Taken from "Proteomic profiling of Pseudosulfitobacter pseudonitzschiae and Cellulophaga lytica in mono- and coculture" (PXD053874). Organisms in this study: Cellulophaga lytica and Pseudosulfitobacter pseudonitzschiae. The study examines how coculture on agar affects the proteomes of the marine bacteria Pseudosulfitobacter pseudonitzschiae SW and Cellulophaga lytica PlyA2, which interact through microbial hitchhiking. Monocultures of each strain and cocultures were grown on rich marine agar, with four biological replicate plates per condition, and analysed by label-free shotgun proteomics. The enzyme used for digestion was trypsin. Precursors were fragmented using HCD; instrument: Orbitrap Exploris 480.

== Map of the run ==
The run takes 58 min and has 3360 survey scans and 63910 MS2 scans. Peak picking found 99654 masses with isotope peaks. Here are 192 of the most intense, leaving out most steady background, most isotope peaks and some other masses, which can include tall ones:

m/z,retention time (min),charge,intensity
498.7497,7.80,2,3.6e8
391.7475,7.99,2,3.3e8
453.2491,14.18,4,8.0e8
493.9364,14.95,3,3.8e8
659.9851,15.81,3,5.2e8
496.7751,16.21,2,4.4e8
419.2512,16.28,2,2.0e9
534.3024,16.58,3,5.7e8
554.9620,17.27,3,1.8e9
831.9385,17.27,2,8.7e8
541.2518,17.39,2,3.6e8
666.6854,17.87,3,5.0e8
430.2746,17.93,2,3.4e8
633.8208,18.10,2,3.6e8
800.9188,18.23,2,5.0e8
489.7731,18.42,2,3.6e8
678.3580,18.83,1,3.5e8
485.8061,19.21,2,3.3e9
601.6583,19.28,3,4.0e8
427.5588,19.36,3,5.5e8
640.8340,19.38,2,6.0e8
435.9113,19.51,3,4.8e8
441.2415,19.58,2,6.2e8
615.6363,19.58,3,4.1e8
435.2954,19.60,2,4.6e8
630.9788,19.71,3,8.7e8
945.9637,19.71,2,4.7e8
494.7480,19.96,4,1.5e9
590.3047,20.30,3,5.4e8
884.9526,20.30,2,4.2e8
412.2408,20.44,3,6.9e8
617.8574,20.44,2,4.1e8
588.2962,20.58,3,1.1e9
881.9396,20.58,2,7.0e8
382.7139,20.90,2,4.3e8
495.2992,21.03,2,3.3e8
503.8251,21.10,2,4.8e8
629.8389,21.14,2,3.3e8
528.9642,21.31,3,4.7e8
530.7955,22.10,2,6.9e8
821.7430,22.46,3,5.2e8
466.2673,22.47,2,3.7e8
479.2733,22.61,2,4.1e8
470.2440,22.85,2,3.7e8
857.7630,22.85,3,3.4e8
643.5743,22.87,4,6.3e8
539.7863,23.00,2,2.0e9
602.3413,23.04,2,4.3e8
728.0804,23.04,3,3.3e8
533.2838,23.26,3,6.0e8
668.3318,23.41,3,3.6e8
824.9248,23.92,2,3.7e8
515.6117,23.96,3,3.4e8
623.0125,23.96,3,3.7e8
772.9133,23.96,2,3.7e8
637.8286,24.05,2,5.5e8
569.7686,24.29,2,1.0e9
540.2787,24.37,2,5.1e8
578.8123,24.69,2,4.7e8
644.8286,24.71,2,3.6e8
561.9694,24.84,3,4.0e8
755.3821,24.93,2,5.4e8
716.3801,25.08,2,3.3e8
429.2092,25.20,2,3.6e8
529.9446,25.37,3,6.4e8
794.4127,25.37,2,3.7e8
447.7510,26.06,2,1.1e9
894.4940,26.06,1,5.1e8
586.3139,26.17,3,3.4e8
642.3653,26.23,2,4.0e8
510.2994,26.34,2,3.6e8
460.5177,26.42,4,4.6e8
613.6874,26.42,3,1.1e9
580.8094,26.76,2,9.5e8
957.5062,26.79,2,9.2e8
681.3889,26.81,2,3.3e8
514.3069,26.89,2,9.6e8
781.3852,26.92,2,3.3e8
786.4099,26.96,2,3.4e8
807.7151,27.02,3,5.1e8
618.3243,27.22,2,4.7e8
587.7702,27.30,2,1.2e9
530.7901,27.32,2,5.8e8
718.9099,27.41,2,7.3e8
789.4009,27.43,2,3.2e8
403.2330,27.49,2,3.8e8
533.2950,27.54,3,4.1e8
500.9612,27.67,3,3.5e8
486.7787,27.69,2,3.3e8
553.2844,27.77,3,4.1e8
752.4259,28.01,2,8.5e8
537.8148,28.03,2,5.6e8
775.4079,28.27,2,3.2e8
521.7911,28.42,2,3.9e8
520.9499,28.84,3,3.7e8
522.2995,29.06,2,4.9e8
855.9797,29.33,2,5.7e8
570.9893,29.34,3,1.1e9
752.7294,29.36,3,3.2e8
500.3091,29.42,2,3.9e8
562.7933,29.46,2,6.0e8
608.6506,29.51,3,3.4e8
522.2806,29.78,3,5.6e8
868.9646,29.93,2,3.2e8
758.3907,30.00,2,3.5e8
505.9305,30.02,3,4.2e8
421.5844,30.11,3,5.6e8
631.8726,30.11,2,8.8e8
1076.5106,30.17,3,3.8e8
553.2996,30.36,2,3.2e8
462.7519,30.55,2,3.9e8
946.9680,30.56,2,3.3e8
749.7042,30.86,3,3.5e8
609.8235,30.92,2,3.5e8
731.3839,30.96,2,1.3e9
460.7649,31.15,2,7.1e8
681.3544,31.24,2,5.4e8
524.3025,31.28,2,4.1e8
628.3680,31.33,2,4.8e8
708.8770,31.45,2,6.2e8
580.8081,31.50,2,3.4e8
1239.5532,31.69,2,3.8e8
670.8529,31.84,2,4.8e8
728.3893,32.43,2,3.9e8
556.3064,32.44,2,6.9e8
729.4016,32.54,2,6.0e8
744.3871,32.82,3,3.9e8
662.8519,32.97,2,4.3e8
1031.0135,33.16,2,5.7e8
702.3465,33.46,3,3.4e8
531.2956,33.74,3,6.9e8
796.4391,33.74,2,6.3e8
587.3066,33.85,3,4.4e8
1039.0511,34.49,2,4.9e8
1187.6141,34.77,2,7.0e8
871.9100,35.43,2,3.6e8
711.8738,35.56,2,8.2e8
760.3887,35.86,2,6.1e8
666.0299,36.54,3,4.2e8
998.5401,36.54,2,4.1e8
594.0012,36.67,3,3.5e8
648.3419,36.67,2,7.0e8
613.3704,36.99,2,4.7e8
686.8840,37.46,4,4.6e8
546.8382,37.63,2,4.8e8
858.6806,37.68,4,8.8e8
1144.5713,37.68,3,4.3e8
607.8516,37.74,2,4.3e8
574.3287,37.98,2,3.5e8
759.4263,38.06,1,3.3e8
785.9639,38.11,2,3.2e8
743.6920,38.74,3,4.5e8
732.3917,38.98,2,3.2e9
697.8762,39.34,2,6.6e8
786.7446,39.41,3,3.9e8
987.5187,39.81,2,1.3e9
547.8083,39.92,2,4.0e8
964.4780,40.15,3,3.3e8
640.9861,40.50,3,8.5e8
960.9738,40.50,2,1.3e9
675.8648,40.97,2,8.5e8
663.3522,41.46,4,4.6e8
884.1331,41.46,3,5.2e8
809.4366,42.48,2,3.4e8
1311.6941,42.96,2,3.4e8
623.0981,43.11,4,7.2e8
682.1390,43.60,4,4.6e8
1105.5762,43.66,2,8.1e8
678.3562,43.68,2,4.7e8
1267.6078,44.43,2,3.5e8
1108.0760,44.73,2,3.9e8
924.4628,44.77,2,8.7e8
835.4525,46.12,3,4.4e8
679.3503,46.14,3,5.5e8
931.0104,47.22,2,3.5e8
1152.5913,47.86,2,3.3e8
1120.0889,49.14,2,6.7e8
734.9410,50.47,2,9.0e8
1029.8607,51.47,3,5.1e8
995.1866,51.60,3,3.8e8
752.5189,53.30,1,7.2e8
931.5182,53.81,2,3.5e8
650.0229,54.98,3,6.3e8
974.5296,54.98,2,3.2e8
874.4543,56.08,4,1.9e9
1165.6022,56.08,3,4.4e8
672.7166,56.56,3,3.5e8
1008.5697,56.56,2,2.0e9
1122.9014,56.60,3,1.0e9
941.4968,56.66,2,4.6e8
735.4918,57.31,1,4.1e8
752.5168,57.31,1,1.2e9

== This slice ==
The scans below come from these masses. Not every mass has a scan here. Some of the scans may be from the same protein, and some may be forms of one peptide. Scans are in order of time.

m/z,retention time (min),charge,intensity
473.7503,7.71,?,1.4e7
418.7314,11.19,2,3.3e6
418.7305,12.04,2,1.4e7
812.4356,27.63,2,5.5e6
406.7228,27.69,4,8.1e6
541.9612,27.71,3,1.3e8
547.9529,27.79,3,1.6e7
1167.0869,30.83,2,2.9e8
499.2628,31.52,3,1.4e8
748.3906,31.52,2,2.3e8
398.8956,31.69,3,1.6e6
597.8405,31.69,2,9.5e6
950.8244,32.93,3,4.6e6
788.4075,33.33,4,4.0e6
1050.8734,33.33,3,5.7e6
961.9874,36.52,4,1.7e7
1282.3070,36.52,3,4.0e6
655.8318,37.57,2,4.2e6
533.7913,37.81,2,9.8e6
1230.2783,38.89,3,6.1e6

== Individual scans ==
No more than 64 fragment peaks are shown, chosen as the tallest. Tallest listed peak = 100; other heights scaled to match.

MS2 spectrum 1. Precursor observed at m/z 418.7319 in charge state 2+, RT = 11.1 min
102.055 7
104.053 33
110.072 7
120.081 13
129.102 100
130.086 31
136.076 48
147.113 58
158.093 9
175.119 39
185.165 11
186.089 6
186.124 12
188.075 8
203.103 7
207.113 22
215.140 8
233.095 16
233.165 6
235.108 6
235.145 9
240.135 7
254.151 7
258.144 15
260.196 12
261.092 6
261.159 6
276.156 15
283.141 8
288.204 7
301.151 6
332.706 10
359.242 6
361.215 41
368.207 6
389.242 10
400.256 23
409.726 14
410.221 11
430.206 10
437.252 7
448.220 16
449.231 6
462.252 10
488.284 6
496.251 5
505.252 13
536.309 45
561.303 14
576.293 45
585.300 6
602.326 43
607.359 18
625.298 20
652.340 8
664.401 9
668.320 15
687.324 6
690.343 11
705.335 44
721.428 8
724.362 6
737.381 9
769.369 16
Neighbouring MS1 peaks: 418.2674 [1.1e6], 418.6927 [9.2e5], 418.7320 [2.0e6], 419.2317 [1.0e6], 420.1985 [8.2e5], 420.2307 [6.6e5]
Marked peaks: 147.113 is y1+, 276.156 is y2+, 389.242 is y3+, 536.309 is y4+, 664.401 is y5+, 332.706 is y5++, 721.428 is y6+, 361.215 is y6++, 301.151 is b3+, 448.220 is b4+, 561.303 is b5+, 690.343 is b6+, 129.102 is y1-H2O+, 130.086 is y1-NH3+, 258.144 is y2-H2O+, 283.141 is b3-H2O+, 430.206 is b4-H2O+, 409.726 is p-H2O++, 410.221 is p-NH3++, 102.055 is immonium E, 120.081 is immonium F
Best match: DGKFLEK (99%)
Protein: Small ribosomal subunit protein bS16 (rpsP, F0RAW8)

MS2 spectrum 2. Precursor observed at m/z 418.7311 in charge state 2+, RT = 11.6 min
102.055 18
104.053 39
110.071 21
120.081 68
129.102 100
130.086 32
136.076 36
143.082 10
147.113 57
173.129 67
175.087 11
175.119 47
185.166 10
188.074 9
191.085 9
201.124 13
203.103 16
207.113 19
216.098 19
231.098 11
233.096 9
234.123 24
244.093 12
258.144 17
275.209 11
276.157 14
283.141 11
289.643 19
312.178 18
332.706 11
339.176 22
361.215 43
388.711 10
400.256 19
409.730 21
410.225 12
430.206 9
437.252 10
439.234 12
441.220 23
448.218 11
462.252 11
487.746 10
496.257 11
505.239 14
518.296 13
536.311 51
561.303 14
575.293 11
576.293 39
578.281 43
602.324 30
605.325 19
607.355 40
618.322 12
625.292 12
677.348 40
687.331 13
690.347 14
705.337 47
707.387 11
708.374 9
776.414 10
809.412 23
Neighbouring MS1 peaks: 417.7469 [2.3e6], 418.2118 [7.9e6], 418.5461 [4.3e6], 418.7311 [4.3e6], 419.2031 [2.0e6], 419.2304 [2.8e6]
Same precursor as scan 1. Shared peaks include that scan's b4+, b5+, b6+, y1+, y2+, y4+, y5++ and y6++.
Marked peaks: 147.113 is y1+, 276.157 is y2+, 536.311 is y4+, 332.706 is y5++, 361.215 is y6++, 448.218 is b4+, 561.303 is b5+, 690.347 is b6+, 129.102 is y1-H2O+, 130.086 is y1-NH3+, 258.144 is y2-H2O+, 518.296 is y4-H2O+, 283.141 is b3-H2O+, 430.206 is b4-H2O+, 216.098 is b4-NH3++, 409.730 is p-H2O++, 102.055 is immonium E, 120.081 is immonium F
Best match: DGKFLEK (99%)
Protein: Small ribosomal subunit protein bS16 (rpsP, F0RAW8)

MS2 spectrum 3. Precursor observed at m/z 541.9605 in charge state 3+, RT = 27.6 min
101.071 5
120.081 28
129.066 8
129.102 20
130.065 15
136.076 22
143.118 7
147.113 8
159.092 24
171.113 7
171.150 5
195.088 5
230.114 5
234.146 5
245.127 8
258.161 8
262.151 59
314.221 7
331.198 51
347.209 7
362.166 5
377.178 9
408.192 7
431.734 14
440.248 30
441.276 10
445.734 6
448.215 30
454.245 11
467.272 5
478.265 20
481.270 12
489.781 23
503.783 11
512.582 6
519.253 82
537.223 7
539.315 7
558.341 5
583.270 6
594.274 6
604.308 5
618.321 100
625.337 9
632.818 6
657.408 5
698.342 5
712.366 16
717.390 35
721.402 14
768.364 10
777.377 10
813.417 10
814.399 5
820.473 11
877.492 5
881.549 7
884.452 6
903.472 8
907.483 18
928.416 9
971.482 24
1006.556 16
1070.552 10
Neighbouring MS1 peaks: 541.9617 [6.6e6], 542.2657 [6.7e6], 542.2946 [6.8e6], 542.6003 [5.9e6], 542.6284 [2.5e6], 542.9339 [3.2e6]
Marked peaks: 262.151 is y2+, 377.178 is y3+, 448.215 is y4+, 519.253 is y5+, 618.321 is y6+, 717.390 is y7+, 903.472 is y8+, 314.221 is b3+, 558.341 is b5+, 721.402 is b6+, 907.483 is b7+, 454.245 is b7++, 1006.556 is b8+, 503.783 is b8++, 245.127 is y2-NH3+, 445.734 is b7-NH3++, 143.118 is internal-VA-CO, 171.113 is internal-VA, 408.192 is internal-PFY, 594.274 is internal-PFYW, 120.081 is immonium F, 136.076 is immonium Y, 159.092 is immonium W
Best match: KGKPFYWVVAADSR (99%)
Protein: Small ribosomal subunit protein bS16 (rpsP, F0RAW8)
Probably mixed in: AGTMGHVSATSFFPSK, 3+, precursor 542.27. Ions: 129.066 is b2+, 147.113 is y1+, 230.114 is b3+, 234.146 is y2+, 331.198 is y3+, 478.265 is y4+, 625.337 is y5+, 712.366 is y6+, 813.417 is y7+, 884.452 is y8+, 971.482 is y9+, 1070.552 is y10+

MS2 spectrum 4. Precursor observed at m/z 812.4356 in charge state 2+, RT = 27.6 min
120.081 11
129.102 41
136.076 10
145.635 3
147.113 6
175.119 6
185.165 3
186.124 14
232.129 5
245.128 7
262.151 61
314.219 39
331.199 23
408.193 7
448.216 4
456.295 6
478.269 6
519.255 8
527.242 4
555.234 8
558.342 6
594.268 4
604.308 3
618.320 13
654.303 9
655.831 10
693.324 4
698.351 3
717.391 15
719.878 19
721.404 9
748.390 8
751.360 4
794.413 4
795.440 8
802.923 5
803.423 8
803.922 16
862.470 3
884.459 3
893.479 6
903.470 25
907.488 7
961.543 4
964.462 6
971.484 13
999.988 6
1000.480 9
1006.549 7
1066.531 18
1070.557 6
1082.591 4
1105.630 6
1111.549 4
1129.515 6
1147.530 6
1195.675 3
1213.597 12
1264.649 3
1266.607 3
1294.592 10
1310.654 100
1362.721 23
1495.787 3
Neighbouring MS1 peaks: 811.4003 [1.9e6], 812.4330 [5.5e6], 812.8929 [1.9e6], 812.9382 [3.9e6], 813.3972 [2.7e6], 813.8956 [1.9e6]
The same neutral mass as scan 3, in a different charge state and at about the same time. Recurring here: that scan's b7+, b8+, y2+, y4+, y5+, y6+, y7+ and y8+.
Marked peaks: 175.119 is y1+, 262.151 is y2+, 448.216 is y4+, 519.255 is y5+, 618.320 is y6+, 717.391 is y7+, 903.470 is y8+, 1066.531 is y9+, 1213.597 is y10+, 1310.654 is y11+, 655.831 is y11++, 719.878 is y12++, 748.390 is y13++, 186.124 is b2+, 314.219 is b3+, 558.342 is b5+, 721.404 is b6+, 907.488 is b7+, 1006.549 is b8+, 1105.630 is b9+, 1362.721 is b12+, 245.128 is y2-NH3+, 803.922 is p-NH3++, 408.193 is internal-PFY, 594.268 is internal-PFYW, 120.081 is immonium F, 136.076 is immonium Y
Best match: KGKPFYWVVAADSR (99%)
Protein: Small ribosomal subunit protein bS16 (rpsP, F0RAW8)
Probably mixed in: AGTMGHVSATSFFPSK, 2+, precursor 812.89. Ions: 147.113 is y1+, 331.199 is y3+, 478.269 is y4+, 555.234 is b6+, 654.303 is b7+, 971.484 is y9+, 1070.557 is y10+, 1294.592 is b13+

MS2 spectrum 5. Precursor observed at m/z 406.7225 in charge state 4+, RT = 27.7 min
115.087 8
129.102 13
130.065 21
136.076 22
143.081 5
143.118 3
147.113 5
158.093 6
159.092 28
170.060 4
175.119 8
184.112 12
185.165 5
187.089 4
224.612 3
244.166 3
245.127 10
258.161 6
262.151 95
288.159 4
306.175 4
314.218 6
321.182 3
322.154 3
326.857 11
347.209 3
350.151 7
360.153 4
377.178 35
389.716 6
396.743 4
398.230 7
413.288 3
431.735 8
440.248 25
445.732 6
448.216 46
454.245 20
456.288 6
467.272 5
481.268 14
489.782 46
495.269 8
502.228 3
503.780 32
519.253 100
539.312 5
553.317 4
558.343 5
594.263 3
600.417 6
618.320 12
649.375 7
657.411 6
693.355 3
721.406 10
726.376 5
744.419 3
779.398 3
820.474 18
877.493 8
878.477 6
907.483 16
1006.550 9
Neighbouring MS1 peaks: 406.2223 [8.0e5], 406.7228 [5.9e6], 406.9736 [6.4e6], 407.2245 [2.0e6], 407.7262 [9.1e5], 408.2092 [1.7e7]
Same neutral mass as scan 3, at another charge and at about the same time. Recurring here: that scan's b7++, b8+, b8++, y2+, y3+, y4+, y5+ and y6+.
Marked peaks: 175.119 is y1+, 262.151 is y2+, 377.178 is y3+, 448.216 is y4+, 224.612 is y4++, 519.253 is y5+, 618.320 is y6+, 314.218 is b3+, 558.343 is b5+, 721.406 is b6+, 907.483 is b7+, 454.245 is b7++, 1006.550 is b8+, 503.780 is b8++, 553.317 is b9++, 158.093 is y1-NH3+, 245.127 is y2-NH3+, 360.153 is y3-NH3+, 502.228 is y5-NH3+, 445.732 is b7-NH3++, 495.269 is b8-NH3++, 115.087 is internal-AA-CO, 143.081 is internal-AA, 322.154 is internal-YW-CO, 350.151 is internal-YW, 136.076 is immonium Y, 159.092 is immonium W
Best match: KGKPFYWVVAADSR (99%)
Protein: Small ribosomal subunit protein bS16 (rpsP, F0RAW8)

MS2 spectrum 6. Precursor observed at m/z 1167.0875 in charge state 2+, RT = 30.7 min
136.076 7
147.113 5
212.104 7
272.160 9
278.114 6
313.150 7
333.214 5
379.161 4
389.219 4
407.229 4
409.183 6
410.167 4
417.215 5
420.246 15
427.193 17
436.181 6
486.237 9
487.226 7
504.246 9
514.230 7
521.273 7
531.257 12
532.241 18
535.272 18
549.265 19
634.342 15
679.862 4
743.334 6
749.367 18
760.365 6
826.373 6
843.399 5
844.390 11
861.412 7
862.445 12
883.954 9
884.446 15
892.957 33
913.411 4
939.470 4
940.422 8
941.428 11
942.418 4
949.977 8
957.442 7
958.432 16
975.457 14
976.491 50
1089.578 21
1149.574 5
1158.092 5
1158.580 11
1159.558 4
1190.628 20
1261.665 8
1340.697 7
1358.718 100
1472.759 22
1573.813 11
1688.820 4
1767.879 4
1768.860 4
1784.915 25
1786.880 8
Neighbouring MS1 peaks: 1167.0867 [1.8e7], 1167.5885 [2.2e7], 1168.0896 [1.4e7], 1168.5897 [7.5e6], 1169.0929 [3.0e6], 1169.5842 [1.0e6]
Marked peaks: 147.113 is y1+, 333.214 is y3+, 420.246 is y4+, 535.272 is y5+, 634.342 is y6+, 749.367 is y7+, 862.445 is y8+, 976.491 is y9+, 1089.578 is y10+, 1190.628 is y11+, 1261.665 is y12+, 1358.718 is y13+, 679.862 is y13++, 1472.759 is y14+, 1573.813 is y15+, 1784.915 is y17+, 892.957 is y17++, 949.977 is y18++, 272.160 is b3+, 549.265 is b5+, 760.365 is b7+, 861.412 is b8+, 975.457 is b9+, 1340.697 is y13-H2O+, 1767.879 is y17-NH3+, 883.954 is y17-H2O++, 884.446 is y17-NH3++, 417.215 is b4-H2O+, 531.257 is b5-H2O+, 532.241 is b5-NH3+, 743.334 is b7-NH3+, 843.399 is b8-H2O+, 844.390 is b8-NH3+, 957.442 is b9-H2O+, 958.432 is b9-NH3+, 521.273 is a5+, 1158.580 is p-NH3++, 212.104 is internal-NP, 278.114 is internal-YN, 313.150 is internal-PNT, 379.161 is internal-TYN, 427.193 is internal-NPNT, 436.181 is internal-GTYN, 136.076 is immonium Y
Best match: LGTYNPNTNPATINLDVDSSVK (99%)
Protein: Small ribosomal subunit protein bS16 (rpsP, F0RAW8)

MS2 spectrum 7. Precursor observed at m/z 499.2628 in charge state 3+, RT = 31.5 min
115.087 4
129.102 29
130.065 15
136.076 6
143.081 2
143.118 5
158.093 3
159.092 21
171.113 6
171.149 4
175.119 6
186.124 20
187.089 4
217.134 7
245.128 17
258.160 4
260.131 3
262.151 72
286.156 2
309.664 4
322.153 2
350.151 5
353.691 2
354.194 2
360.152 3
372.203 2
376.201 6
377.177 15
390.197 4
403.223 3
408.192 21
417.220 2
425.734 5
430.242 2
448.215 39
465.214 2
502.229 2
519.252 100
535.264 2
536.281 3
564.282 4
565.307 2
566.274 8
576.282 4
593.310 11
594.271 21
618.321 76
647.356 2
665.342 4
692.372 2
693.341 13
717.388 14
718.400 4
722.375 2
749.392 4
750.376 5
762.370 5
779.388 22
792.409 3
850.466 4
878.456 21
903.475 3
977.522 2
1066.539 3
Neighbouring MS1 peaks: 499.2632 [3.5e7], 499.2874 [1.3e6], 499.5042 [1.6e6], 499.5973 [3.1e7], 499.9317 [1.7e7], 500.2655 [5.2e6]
Relative to scan 4, the neutral mass is about 128.09 Da lighter. Shared peaks include that scan's y1+, y2+, y4+, y5+, y6+, y7+, y8+ and y9+. Moved by the same mass: that scan's b3+ to 186.124 (b2+ here), b5+ to 430.242 (b4+ here), b6+ to 593.310 (b5+ here), b7+ to 779.388 (b6+ here), b8+ to 878.456 (b7+ here).
Marked peaks: 175.119 is y1+, 262.151 is y2+, 377.177 is y3+, 448.215 is y4+, 519.252 is y5+, 260.131 is y5++, 618.321 is y6+, 309.664 is y6++, 717.388 is y7+, 903.475 is y8+, 1066.539 is y9+, 186.124 is b2+, 430.242 is b4+, 593.310 is b5+, 779.388 is b6+, 390.197 is b6++, 878.456 is b7+, 977.522 is b8+, 158.093 is y1-NH3+, 245.128 is y2-NH3+, 360.152 is y3-NH3+, 502.229 is y5-NH3+, 576.282 is b5-NH3+, 762.370 is b6-NH3+, 850.466 is a7+, 115.087 is internal-AA-CO, 143.081 is internal-AA, 143.118 is internal-VA-CO, 171.113 is internal-VA, 258.160 is internal-WV-CO, 286.156 is internal-WV, 322.153 is internal-YW-CO, 350.151 is internal-YW, 408.192 is internal-PFY, 594.271 is internal-PFYW, 693.341 is internal-PFYWV, 792.409 is internal-PFYWVV, 136.076 is immonium Y, 159.092 is immonium W
Best match: GKPFYWVVAADSR (99%)
Protein: Small ribosomal subunit protein bS16 (rpsP, F0RAW8)

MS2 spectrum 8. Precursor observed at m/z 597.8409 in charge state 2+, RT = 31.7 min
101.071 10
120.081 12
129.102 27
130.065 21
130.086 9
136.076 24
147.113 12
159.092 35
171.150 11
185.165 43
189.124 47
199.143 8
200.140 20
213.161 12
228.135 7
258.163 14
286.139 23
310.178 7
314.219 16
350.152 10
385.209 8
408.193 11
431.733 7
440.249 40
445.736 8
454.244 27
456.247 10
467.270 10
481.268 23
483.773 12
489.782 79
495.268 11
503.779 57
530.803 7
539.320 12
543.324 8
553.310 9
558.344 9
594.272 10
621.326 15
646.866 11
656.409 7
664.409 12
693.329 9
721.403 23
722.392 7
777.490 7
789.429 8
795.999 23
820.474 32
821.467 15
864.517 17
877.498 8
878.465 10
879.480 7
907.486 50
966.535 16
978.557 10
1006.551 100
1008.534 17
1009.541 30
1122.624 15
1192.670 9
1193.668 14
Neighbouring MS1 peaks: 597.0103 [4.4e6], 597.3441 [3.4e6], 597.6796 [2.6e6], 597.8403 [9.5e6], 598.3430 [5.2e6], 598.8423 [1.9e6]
Relative to scan 4, the neutral mass is about 429.19 Da lighter. Shared peaks include that scan's b3+, b5+, b6+, b7+ and b8+.
Marked peaks: 189.124 is y2+, 1009.541 is y8+, 314.219 is b3+, 558.344 is b5+, 721.403 is b6+, 907.486 is b7+, 454.244 is b7++, 1006.551 is b8+, 503.779 is b8++, 553.310 is b9++, 445.736 is b7-NH3++, 495.268 is b8-NH3++, 978.557 is a8+, 408.193 is internal-PFY, 594.272 is internal-PFYW, 120.081 is immonium F, 136.076 is immonium Y, 159.092 is immonium W
Best match: KGKPFYWVVA (99%)
Protein: Small ribosomal subunit protein bS16 (rpsP, F0RAW8)

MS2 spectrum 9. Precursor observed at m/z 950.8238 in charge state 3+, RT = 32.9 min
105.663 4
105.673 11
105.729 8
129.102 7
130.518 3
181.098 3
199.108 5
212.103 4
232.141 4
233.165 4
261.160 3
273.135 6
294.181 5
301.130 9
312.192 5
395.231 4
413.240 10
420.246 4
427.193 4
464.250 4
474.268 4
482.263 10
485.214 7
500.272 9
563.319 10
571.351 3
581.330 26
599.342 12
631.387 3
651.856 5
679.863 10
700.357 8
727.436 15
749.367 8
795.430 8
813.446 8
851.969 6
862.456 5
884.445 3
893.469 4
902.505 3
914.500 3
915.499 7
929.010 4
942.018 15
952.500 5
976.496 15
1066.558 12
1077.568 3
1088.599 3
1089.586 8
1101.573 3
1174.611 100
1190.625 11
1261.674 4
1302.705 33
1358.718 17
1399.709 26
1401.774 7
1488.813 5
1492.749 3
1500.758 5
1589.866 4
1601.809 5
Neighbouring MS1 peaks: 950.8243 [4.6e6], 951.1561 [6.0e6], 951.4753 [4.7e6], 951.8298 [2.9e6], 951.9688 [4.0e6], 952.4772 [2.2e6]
Relative to scan 6, this peptide measures about 517.29 Da heavier. The peaks in common include that scan's y7+, y8+, y9+, y10+, y11+, y12+, y13+ and y13++. Moved by the same mass: that scan's b5+ to 1066.558 (b9+ here), b9+ to 1492.749 (b13+ here).
Marked peaks: 420.246 is y4+, 749.367 is y7+, 862.456 is y8+, 976.496 is y9+, 1089.586 is y10+, 1190.625 is y11+, 1261.674 is y12+, 1358.718 is y13+, 679.863 is y13++, 261.160 is b2+, 631.387 is b5+, 395.231 is b7++, 952.500 is b8+, 1066.558 is b9+, 1492.749 is b13+, 129.102 is y1-H2O+, 884.445 is y17-NH3++, 233.165 is a2+, 427.193 is internal-NPNT
Best match: FLEKLGTYNPNTNPATINLDVDSSVK (99%)
Protein: Small ribosomal subunit protein bS16 (rpsP, F0RAW8)

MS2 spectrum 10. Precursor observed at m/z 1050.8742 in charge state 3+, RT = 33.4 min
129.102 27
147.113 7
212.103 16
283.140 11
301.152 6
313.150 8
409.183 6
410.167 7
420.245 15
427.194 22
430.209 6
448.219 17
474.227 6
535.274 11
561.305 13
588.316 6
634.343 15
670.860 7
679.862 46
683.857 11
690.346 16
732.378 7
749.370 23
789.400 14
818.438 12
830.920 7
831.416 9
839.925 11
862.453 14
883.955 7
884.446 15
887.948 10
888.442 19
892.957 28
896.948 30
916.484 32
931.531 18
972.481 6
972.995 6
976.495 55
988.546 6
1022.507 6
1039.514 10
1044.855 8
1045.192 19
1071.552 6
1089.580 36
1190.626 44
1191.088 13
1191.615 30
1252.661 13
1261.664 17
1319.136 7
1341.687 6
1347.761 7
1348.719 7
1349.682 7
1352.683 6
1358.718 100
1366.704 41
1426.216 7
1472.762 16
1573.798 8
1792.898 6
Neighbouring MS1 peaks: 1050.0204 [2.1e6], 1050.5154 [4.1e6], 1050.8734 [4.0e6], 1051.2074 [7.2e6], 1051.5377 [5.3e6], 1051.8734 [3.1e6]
Against scan 9, the neutral mass is about 300.15 Da heavier. Recurring here: that scan's y4+, y7+, y8+, y9+, y11+, y12+, y13+ and y13++. Shifted by that mass: scan 9's b2+ to 561.305 (b5+ here), b5+ to 931.531 (b8+ here), b8+ to 1252.661 (b11+ here), b9+ to 1366.704 (b12+ here), b13+ to 1792.898 (b16+ here).
Marked peaks: 147.113 is y1+, 420.245 is y4+, 535.274 is y5+, 634.343 is y6+, 749.370 is y7+, 862.453 is y8+, 976.495 is y9+, 1190.626 is y11+, 1261.664 is y12+, 1358.718 is y13+, 679.862 is y13++, 1472.762 is y14+, 1573.798 is y15+, 892.957 is y17++, 301.152 is b3+, 448.219 is b4+, 561.305 is b5+, 690.346 is b6+, 818.438 is b7+, 931.531 is b8+, 988.546 is b9+, 1252.661 is b11+, 1366.704 is b12+, 683.857 is b12++, 732.378 is b13++, 789.400 is b14++, 839.925 is b15++, 1792.898 is b16+, 896.948 is b16++, 129.102 is y1-H2O+, 1341.687 is y13-NH3+, 670.860 is y13-H2O++, 883.955 is y17-H2O++, 884.446 is y17-NH3++, 283.140 is b3-H2O+, 430.209 is b4-H2O+, 1349.682 is b12-NH3+, 830.920 is b15-H2O++, 831.416 is b15-NH3++, 887.948 is b16-H2O++, 888.442 is b16-NH3++, 972.481 is b18-NH3++, 1022.507 is b19-H2O++, 1045.192 is p-NH3+++, 212.103 is internal-NP, 313.150 is internal-PNT, 427.194 is internal-NPNT
Best match: DGKFLEKLGTYNPNTNPATINLDVDSSVK (99%)
Protein: Small ribosomal subunit protein bS16 (rpsP, F0RAW8)

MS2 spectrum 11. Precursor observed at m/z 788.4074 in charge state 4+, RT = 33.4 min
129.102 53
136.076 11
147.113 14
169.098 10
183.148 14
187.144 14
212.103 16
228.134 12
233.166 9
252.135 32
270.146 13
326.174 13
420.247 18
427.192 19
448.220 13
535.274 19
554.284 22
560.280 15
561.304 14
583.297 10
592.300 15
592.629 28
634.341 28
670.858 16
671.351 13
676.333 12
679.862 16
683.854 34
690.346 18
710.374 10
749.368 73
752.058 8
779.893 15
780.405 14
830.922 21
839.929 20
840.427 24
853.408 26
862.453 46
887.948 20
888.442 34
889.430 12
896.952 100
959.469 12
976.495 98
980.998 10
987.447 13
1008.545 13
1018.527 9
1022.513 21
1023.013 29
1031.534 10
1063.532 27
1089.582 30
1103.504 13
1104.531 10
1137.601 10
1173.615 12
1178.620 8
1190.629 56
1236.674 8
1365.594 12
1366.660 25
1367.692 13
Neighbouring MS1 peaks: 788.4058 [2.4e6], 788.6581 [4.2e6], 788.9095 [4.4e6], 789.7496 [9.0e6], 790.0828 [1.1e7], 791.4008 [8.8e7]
Same neutral mass as scan 10, in a different charge state and at about the same time. The peaks in common include that scan's y4+, y5+, y6+, y7+, y8+, y9+, y11+ and y13++.
Marked peaks: 147.113 is y1+, 420.247 is y4+, 535.274 is y5+, 634.341 is y6+, 749.368 is y7+, 862.453 is y8+, 976.495 is y9+, 1190.629 is y11+, 679.862 is y13++, 448.220 is b4+, 561.304 is b5+, 690.346 is b6+, 683.854 is b12++, 839.929 is b15++, 560.280 is b15+++, 896.952 is b16++, 980.998 is b18++, 129.102 is y1-H2O+, 959.469 is y9-NH3+, 670.858 is y13-H2O++, 671.351 is y13-NH3++, 780.405 is b14-H2O++, 830.922 is b15-H2O++, 887.948 is b16-H2O++, 888.442 is b16-NH3++, 1022.513 is b19-H2O++, 1023.013 is b19-NH3++, 169.098 is internal-PA, 212.103 is internal-NP, 228.134 is internal-IN, 252.135 is internal-PAT-H2O, 270.146 is internal-PAT, 427.192 is internal-NPNT, 136.076 is immonium Y, 840.427 is b15++ isotope
Best match: DGKFLEKLGTYNPNTNPATINLDVDSSVK (99%)
Protein: Small ribosomal subunit protein bS16 (rpsP, F0RAW8)

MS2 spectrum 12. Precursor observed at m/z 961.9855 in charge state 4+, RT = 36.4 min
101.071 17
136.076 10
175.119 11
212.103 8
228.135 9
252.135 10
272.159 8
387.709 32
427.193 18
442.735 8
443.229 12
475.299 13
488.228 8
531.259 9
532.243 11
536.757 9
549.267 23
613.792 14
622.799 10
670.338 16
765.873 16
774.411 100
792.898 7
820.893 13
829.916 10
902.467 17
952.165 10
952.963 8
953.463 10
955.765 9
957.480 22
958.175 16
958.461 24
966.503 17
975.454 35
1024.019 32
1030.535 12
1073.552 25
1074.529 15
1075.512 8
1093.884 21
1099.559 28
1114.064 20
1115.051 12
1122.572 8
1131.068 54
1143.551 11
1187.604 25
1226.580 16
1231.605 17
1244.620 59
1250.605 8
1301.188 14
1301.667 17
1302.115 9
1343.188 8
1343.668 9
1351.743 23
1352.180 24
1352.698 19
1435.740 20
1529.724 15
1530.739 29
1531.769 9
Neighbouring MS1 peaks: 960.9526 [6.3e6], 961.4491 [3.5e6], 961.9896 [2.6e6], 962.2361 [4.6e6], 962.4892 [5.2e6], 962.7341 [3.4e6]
Compared with scan 6, the neutral mass is about 1511.75 Da heavier. The peaks in common include scan 6's b3+, b5+ and b9+. Moved by the same mass, divided by the ion's charge: that scan's y13++ to 1435.740 (y27++ here).
Marked peaks: 175.119 is y1+, 475.299 is y4+, 774.411 is y7+, 387.709 is y7++, 902.467 is y8+, 1030.535 is y10+, 1231.605 is y12+, 966.503 is y18++, 1024.019 is y19++, 1073.552 is y20++, 1131.068 is y21++, 1187.604 is y22++, 1244.620 is y23++, 1301.188 is y24++, 1435.740 is y27++, 957.480 is y27+++, 1099.559 is y31+++, 272.159 is b3+, 549.267 is b5+, 975.454 is b9+, 1143.551 is b11+, 442.735 is y8-H2O++, 443.229 is y8-NH3++, 1343.188 is y25-NH3++, 531.259 is b5-H2O+, 532.243 is b5-NH3+, 1226.580 is b12-H2O+, 212.103 is internal-NP, 228.135 is internal-IN, 427.193 is internal-NPNT, 101.071 is immonium Q, 136.076 is immonium Y
Best match: LGTYNPNTNPATINLDVDSSVKWLSNGAQPSDTAKR (99%)
Protein: Small ribosomal subunit protein bS16 (rpsP, F0RAW8)

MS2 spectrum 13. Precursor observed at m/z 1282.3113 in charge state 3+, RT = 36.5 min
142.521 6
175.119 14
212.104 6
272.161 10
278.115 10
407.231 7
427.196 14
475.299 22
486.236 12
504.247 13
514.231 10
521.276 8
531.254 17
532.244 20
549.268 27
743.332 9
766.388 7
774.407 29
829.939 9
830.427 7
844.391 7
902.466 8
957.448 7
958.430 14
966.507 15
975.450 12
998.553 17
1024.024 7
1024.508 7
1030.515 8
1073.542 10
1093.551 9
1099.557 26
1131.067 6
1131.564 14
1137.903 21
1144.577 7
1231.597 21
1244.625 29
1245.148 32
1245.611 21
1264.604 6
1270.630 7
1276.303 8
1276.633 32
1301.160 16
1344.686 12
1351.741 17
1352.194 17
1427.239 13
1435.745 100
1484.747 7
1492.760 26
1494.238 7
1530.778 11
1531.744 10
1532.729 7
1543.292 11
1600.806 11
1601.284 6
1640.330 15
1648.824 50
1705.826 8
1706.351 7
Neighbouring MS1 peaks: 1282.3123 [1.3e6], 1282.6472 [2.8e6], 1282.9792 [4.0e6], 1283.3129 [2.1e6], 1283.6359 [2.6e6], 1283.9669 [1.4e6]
The same neutral mass as scan 12, in a different charge state and at about the same time. Shared peaks include that scan's y12+, y18++, y19++, y20++, y21++, y23++, y24++ and y27++.
Marked peaks: 175.119 is y1+, 475.299 is y4+, 774.407 is y7+, 902.466 is y8+, 1030.515 is y10+, 1144.577 is y11+, 1231.597 is y12+, 1344.686 is y13+, 1530.778 is y14+, 829.939 is y15++, 966.507 is y18++, 1024.024 is y19++, 1073.542 is y20++, 1131.067 is y21++, 1244.625 is y23++, 1301.160 is y24++, 1435.745 is y27++, 1492.760 is y28++, 1543.292 is y29++, 1648.824 is y31++, 1705.826 is y32++, 272.161 is b3+, 549.268 is b5+, 975.450 is b9+, 1427.239 is y27-NH3++, 1640.330 is y31-NH3++, 531.254 is b5-H2O+, 532.244 is b5-NH3+, 743.332 is b7-NH3+, 844.391 is b8-NH3+, 957.448 is b9-H2O+, 958.430 is b9-NH3+, 521.276 is a5+, 1276.303 is p-H2O+++, 1276.633 is p-NH3+++, 212.104 is internal-NP, 278.115 is internal-YN, 427.196 is internal-NPNT, 1131.564 is y21++ isotope
Best match: LGTYNPNTNPATINLDVDSSVKWLSNGAQPSDTAKR (99%)
Protein: Small ribosomal subunit protein bS16 (rpsP, F0RAW8)

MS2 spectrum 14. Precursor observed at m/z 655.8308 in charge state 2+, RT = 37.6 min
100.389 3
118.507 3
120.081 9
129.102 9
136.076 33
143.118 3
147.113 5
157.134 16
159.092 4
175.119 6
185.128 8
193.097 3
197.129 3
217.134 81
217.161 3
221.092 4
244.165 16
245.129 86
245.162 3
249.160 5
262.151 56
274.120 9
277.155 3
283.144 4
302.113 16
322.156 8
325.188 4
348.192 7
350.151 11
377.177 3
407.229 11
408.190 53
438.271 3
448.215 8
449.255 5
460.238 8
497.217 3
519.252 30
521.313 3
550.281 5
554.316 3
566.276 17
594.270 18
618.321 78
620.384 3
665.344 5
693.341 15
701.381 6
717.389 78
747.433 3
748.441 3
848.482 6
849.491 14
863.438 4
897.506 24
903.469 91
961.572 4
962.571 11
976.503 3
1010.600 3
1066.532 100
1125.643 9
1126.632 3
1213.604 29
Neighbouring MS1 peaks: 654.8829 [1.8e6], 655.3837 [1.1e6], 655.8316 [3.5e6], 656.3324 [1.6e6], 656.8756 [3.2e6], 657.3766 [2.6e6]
Compared with scan 7, the neutral mass is about 185.12 Da lighter. The peaks in common include scan 7's y2+, y3+, y4+, y5+, y6+, y7+, y8+ and y9+. Shifted by that mass: scan 7's b4+ to 245.129 (b2+ here), b5+ to 408.190 (b3+ here), b6+ to 594.270 (b4+ here), b7+ to 693.341 (b5+ here).
Marked peaks: 175.119 is y1+, 262.151 is y2+, 377.177 is y3+, 448.215 is y4+, 519.252 is y5+, 618.321 is y6+, 717.389 is y7+, 903.469 is y8+, 1066.532 is y9+, 1213.604 is y10+, 245.129 is b2+, 408.190 is b3+, 594.270 is b4+, 693.341 is b5+, 863.438 is b7+, 217.134 is a2+, 566.276 is a4+, 665.344 is a5+, 322.156 is internal-YW-CO, 350.151 is internal-YW, 497.217 is internal-FYW, 120.081 is immonium F, 136.076 is immonium Y, 159.092 is immonium W
Best match: PFYWVVAADSR (99%)
Protein: Small ribosomal subunit protein bS16 (rpsP, F0RAW8)

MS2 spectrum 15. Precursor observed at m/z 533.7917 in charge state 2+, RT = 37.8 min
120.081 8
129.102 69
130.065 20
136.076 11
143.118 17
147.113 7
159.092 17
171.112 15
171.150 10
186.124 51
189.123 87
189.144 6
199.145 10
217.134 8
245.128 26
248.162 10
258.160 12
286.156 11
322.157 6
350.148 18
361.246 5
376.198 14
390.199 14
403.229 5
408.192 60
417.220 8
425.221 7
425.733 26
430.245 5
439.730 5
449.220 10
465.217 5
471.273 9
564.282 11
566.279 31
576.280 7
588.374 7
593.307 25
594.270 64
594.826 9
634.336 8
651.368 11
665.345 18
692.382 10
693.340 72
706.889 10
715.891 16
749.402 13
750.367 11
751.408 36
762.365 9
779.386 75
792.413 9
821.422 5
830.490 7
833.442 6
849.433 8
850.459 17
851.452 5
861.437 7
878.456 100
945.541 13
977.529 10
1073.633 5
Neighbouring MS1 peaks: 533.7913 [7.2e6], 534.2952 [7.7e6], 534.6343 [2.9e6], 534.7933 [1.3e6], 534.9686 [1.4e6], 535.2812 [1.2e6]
Relative to scan 8, this peptide measures about 128.10 Da lighter. Shared peaks include that scan's y2+. Shifted by that mass, divided by the ion's charge: that scan's b3+ to 186.124 (b2+ here), b5+ to 430.245 (b4+ here), b6+ to 593.307 (b5+ here), b7+ to 779.386 (b6+ here), b7++ to 390.199 (b6++ here).
Marked peaks: 189.123 is y2+, 186.124 is b2+, 430.245 is b4+, 593.307 is b5+, 779.386 is b6+, 390.199 is b6++, 878.456 is b7+, 439.730 is b7++, 977.529 is b8+, 171.112 is y2-H2O+, 576.280 is b5-NH3+, 762.365 is b6-NH3+, 861.437 is b7-NH3+, 850.459 is a7+, 408.192 is internal-PFY, 449.220 is internal-YWV, 594.270 is internal-PFYW, 693.340 is internal-PFYWV, 792.413 is internal-PFYWVV, 120.081 is immonium F, 136.076 is immonium Y, 159.092 is immonium W
Best match: GKPFYWVVA (99%)
Protein: Small ribosomal subunit protein bS16 (rpsP, F0RAW8)

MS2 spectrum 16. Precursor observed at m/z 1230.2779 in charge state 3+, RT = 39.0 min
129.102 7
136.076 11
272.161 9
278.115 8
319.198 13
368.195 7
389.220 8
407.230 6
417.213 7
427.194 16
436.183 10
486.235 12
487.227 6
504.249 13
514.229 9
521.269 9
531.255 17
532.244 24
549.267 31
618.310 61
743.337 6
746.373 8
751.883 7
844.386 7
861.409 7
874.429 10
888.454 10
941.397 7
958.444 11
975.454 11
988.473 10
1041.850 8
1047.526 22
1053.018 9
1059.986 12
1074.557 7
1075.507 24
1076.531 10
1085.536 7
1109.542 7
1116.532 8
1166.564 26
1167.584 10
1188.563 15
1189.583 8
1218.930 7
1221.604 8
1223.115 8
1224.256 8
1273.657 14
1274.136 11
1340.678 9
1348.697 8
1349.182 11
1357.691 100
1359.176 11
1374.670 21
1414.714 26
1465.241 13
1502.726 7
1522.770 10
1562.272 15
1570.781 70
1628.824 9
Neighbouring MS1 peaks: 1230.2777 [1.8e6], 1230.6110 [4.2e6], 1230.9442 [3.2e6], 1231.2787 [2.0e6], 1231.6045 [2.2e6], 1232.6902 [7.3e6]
Against scan 13, this peptide measures about 156.10 Da lighter. Recurring here: scan 13's b3+, b5+ and b9+. Moved by the same mass: scan 13's y4+ to 319.198 (y3+ here), y7+ to 618.310 (y6+ here), y8+ to 746.373 (y7+ here), y10+ to 874.429 (y9+ here), y11+ to 988.473 (y10+ here).
Marked peaks: 319.198 is y3+, 618.310 is y6+, 746.373 is y7+, 874.429 is y9+, 988.473 is y10+, 1075.507 is y11+, 1374.670 is y13+, 751.883 is y14++, 888.454 is y17++, 1053.018 is y20++, 1109.542 is y21++, 1166.564 is y22++, 1223.115 is y23++, 1273.657 is y24++, 1414.714 is y27++, 1465.241 is y28++, 1570.781 is y30++, 272.161 is b3+, 549.267 is b5+, 861.409 is b8+, 975.454 is b9+, 1357.691 is b13+, 129.102 is y1-H2O+, 1348.697 is y26-H2O++, 1349.182 is y26-NH3++, 1562.272 is y30-NH3++, 417.213 is b4-H2O+, 531.255 is b5-H2O+, 532.244 is b5-NH3+, 743.337 is b7-NH3+, 844.386 is b8-NH3+, 958.444 is b9-NH3+, 521.269 is a5+, 1224.256 is p-H2O+++, 278.115 is internal-YN, 427.194 is internal-NPNT, 436.183 is internal-GTYN, 136.076 is immonium Y
Best match: LGTYNPNTNPATINLDVDSSVKWLSNGAQPSDTAK (99%)
Protein: Small ribosomal subunit protein bS16 (rpsP, F0RAW8)

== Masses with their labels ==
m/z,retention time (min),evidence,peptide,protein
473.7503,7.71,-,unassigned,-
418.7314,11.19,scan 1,DGKFLEK,rpsP
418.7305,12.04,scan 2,DGKFLEK,rpsP
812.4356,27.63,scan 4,KGKPFYWVVAADSR,rpsP
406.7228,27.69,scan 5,KGKPFYWVVAADSR,rpsP
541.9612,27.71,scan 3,KGKPFYWVVAADSR,rpsP
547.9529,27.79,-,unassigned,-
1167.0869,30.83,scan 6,LGTYNPNTNPATINLDVDSSVK,rpsP
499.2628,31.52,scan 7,GKPFYWVVAADSR,rpsP
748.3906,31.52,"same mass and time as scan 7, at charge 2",GKPFYWVVAADSR,rpsP
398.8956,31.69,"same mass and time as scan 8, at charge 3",KGKPFYWVVA,rpsP
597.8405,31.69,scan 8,KGKPFYWVVA,rpsP
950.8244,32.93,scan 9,FLEKLGTYNPNTNPATINLDVDSSVK,rpsP
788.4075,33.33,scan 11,DGKFLEKLGTYNPNTNPATINLDVDSSVK,rpsP
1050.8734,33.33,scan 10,DGKFLEKLGTYNPNTNPATINLDVDSSVK,rpsP
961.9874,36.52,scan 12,LGTYNPNTNPATINLDVDSSVKWLSNGAQPSDTAKR,rpsP
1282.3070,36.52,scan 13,LGTYNPNTNPATINLDVDSSVKWLSNGAQPSDTAKR,rpsP
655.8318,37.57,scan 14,PFYWVVAADSR,rpsP
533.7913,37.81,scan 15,GKPFYWVVA,rpsP
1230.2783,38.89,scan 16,LGTYNPNTNPATINLDVDSSVKWLSNGAQPSDTAK,rpsP

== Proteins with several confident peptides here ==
- Scans 1, 2, 3, 4, 5, 6, 7, 8, 9, 10, 11, 12, 13, 14, 15 and 16: 11 peptides of Small ribosomal subunit protein bS16 (rpsP, F0RAW8). These scans cover residues 13-26 and 30-72 of its 172 residues.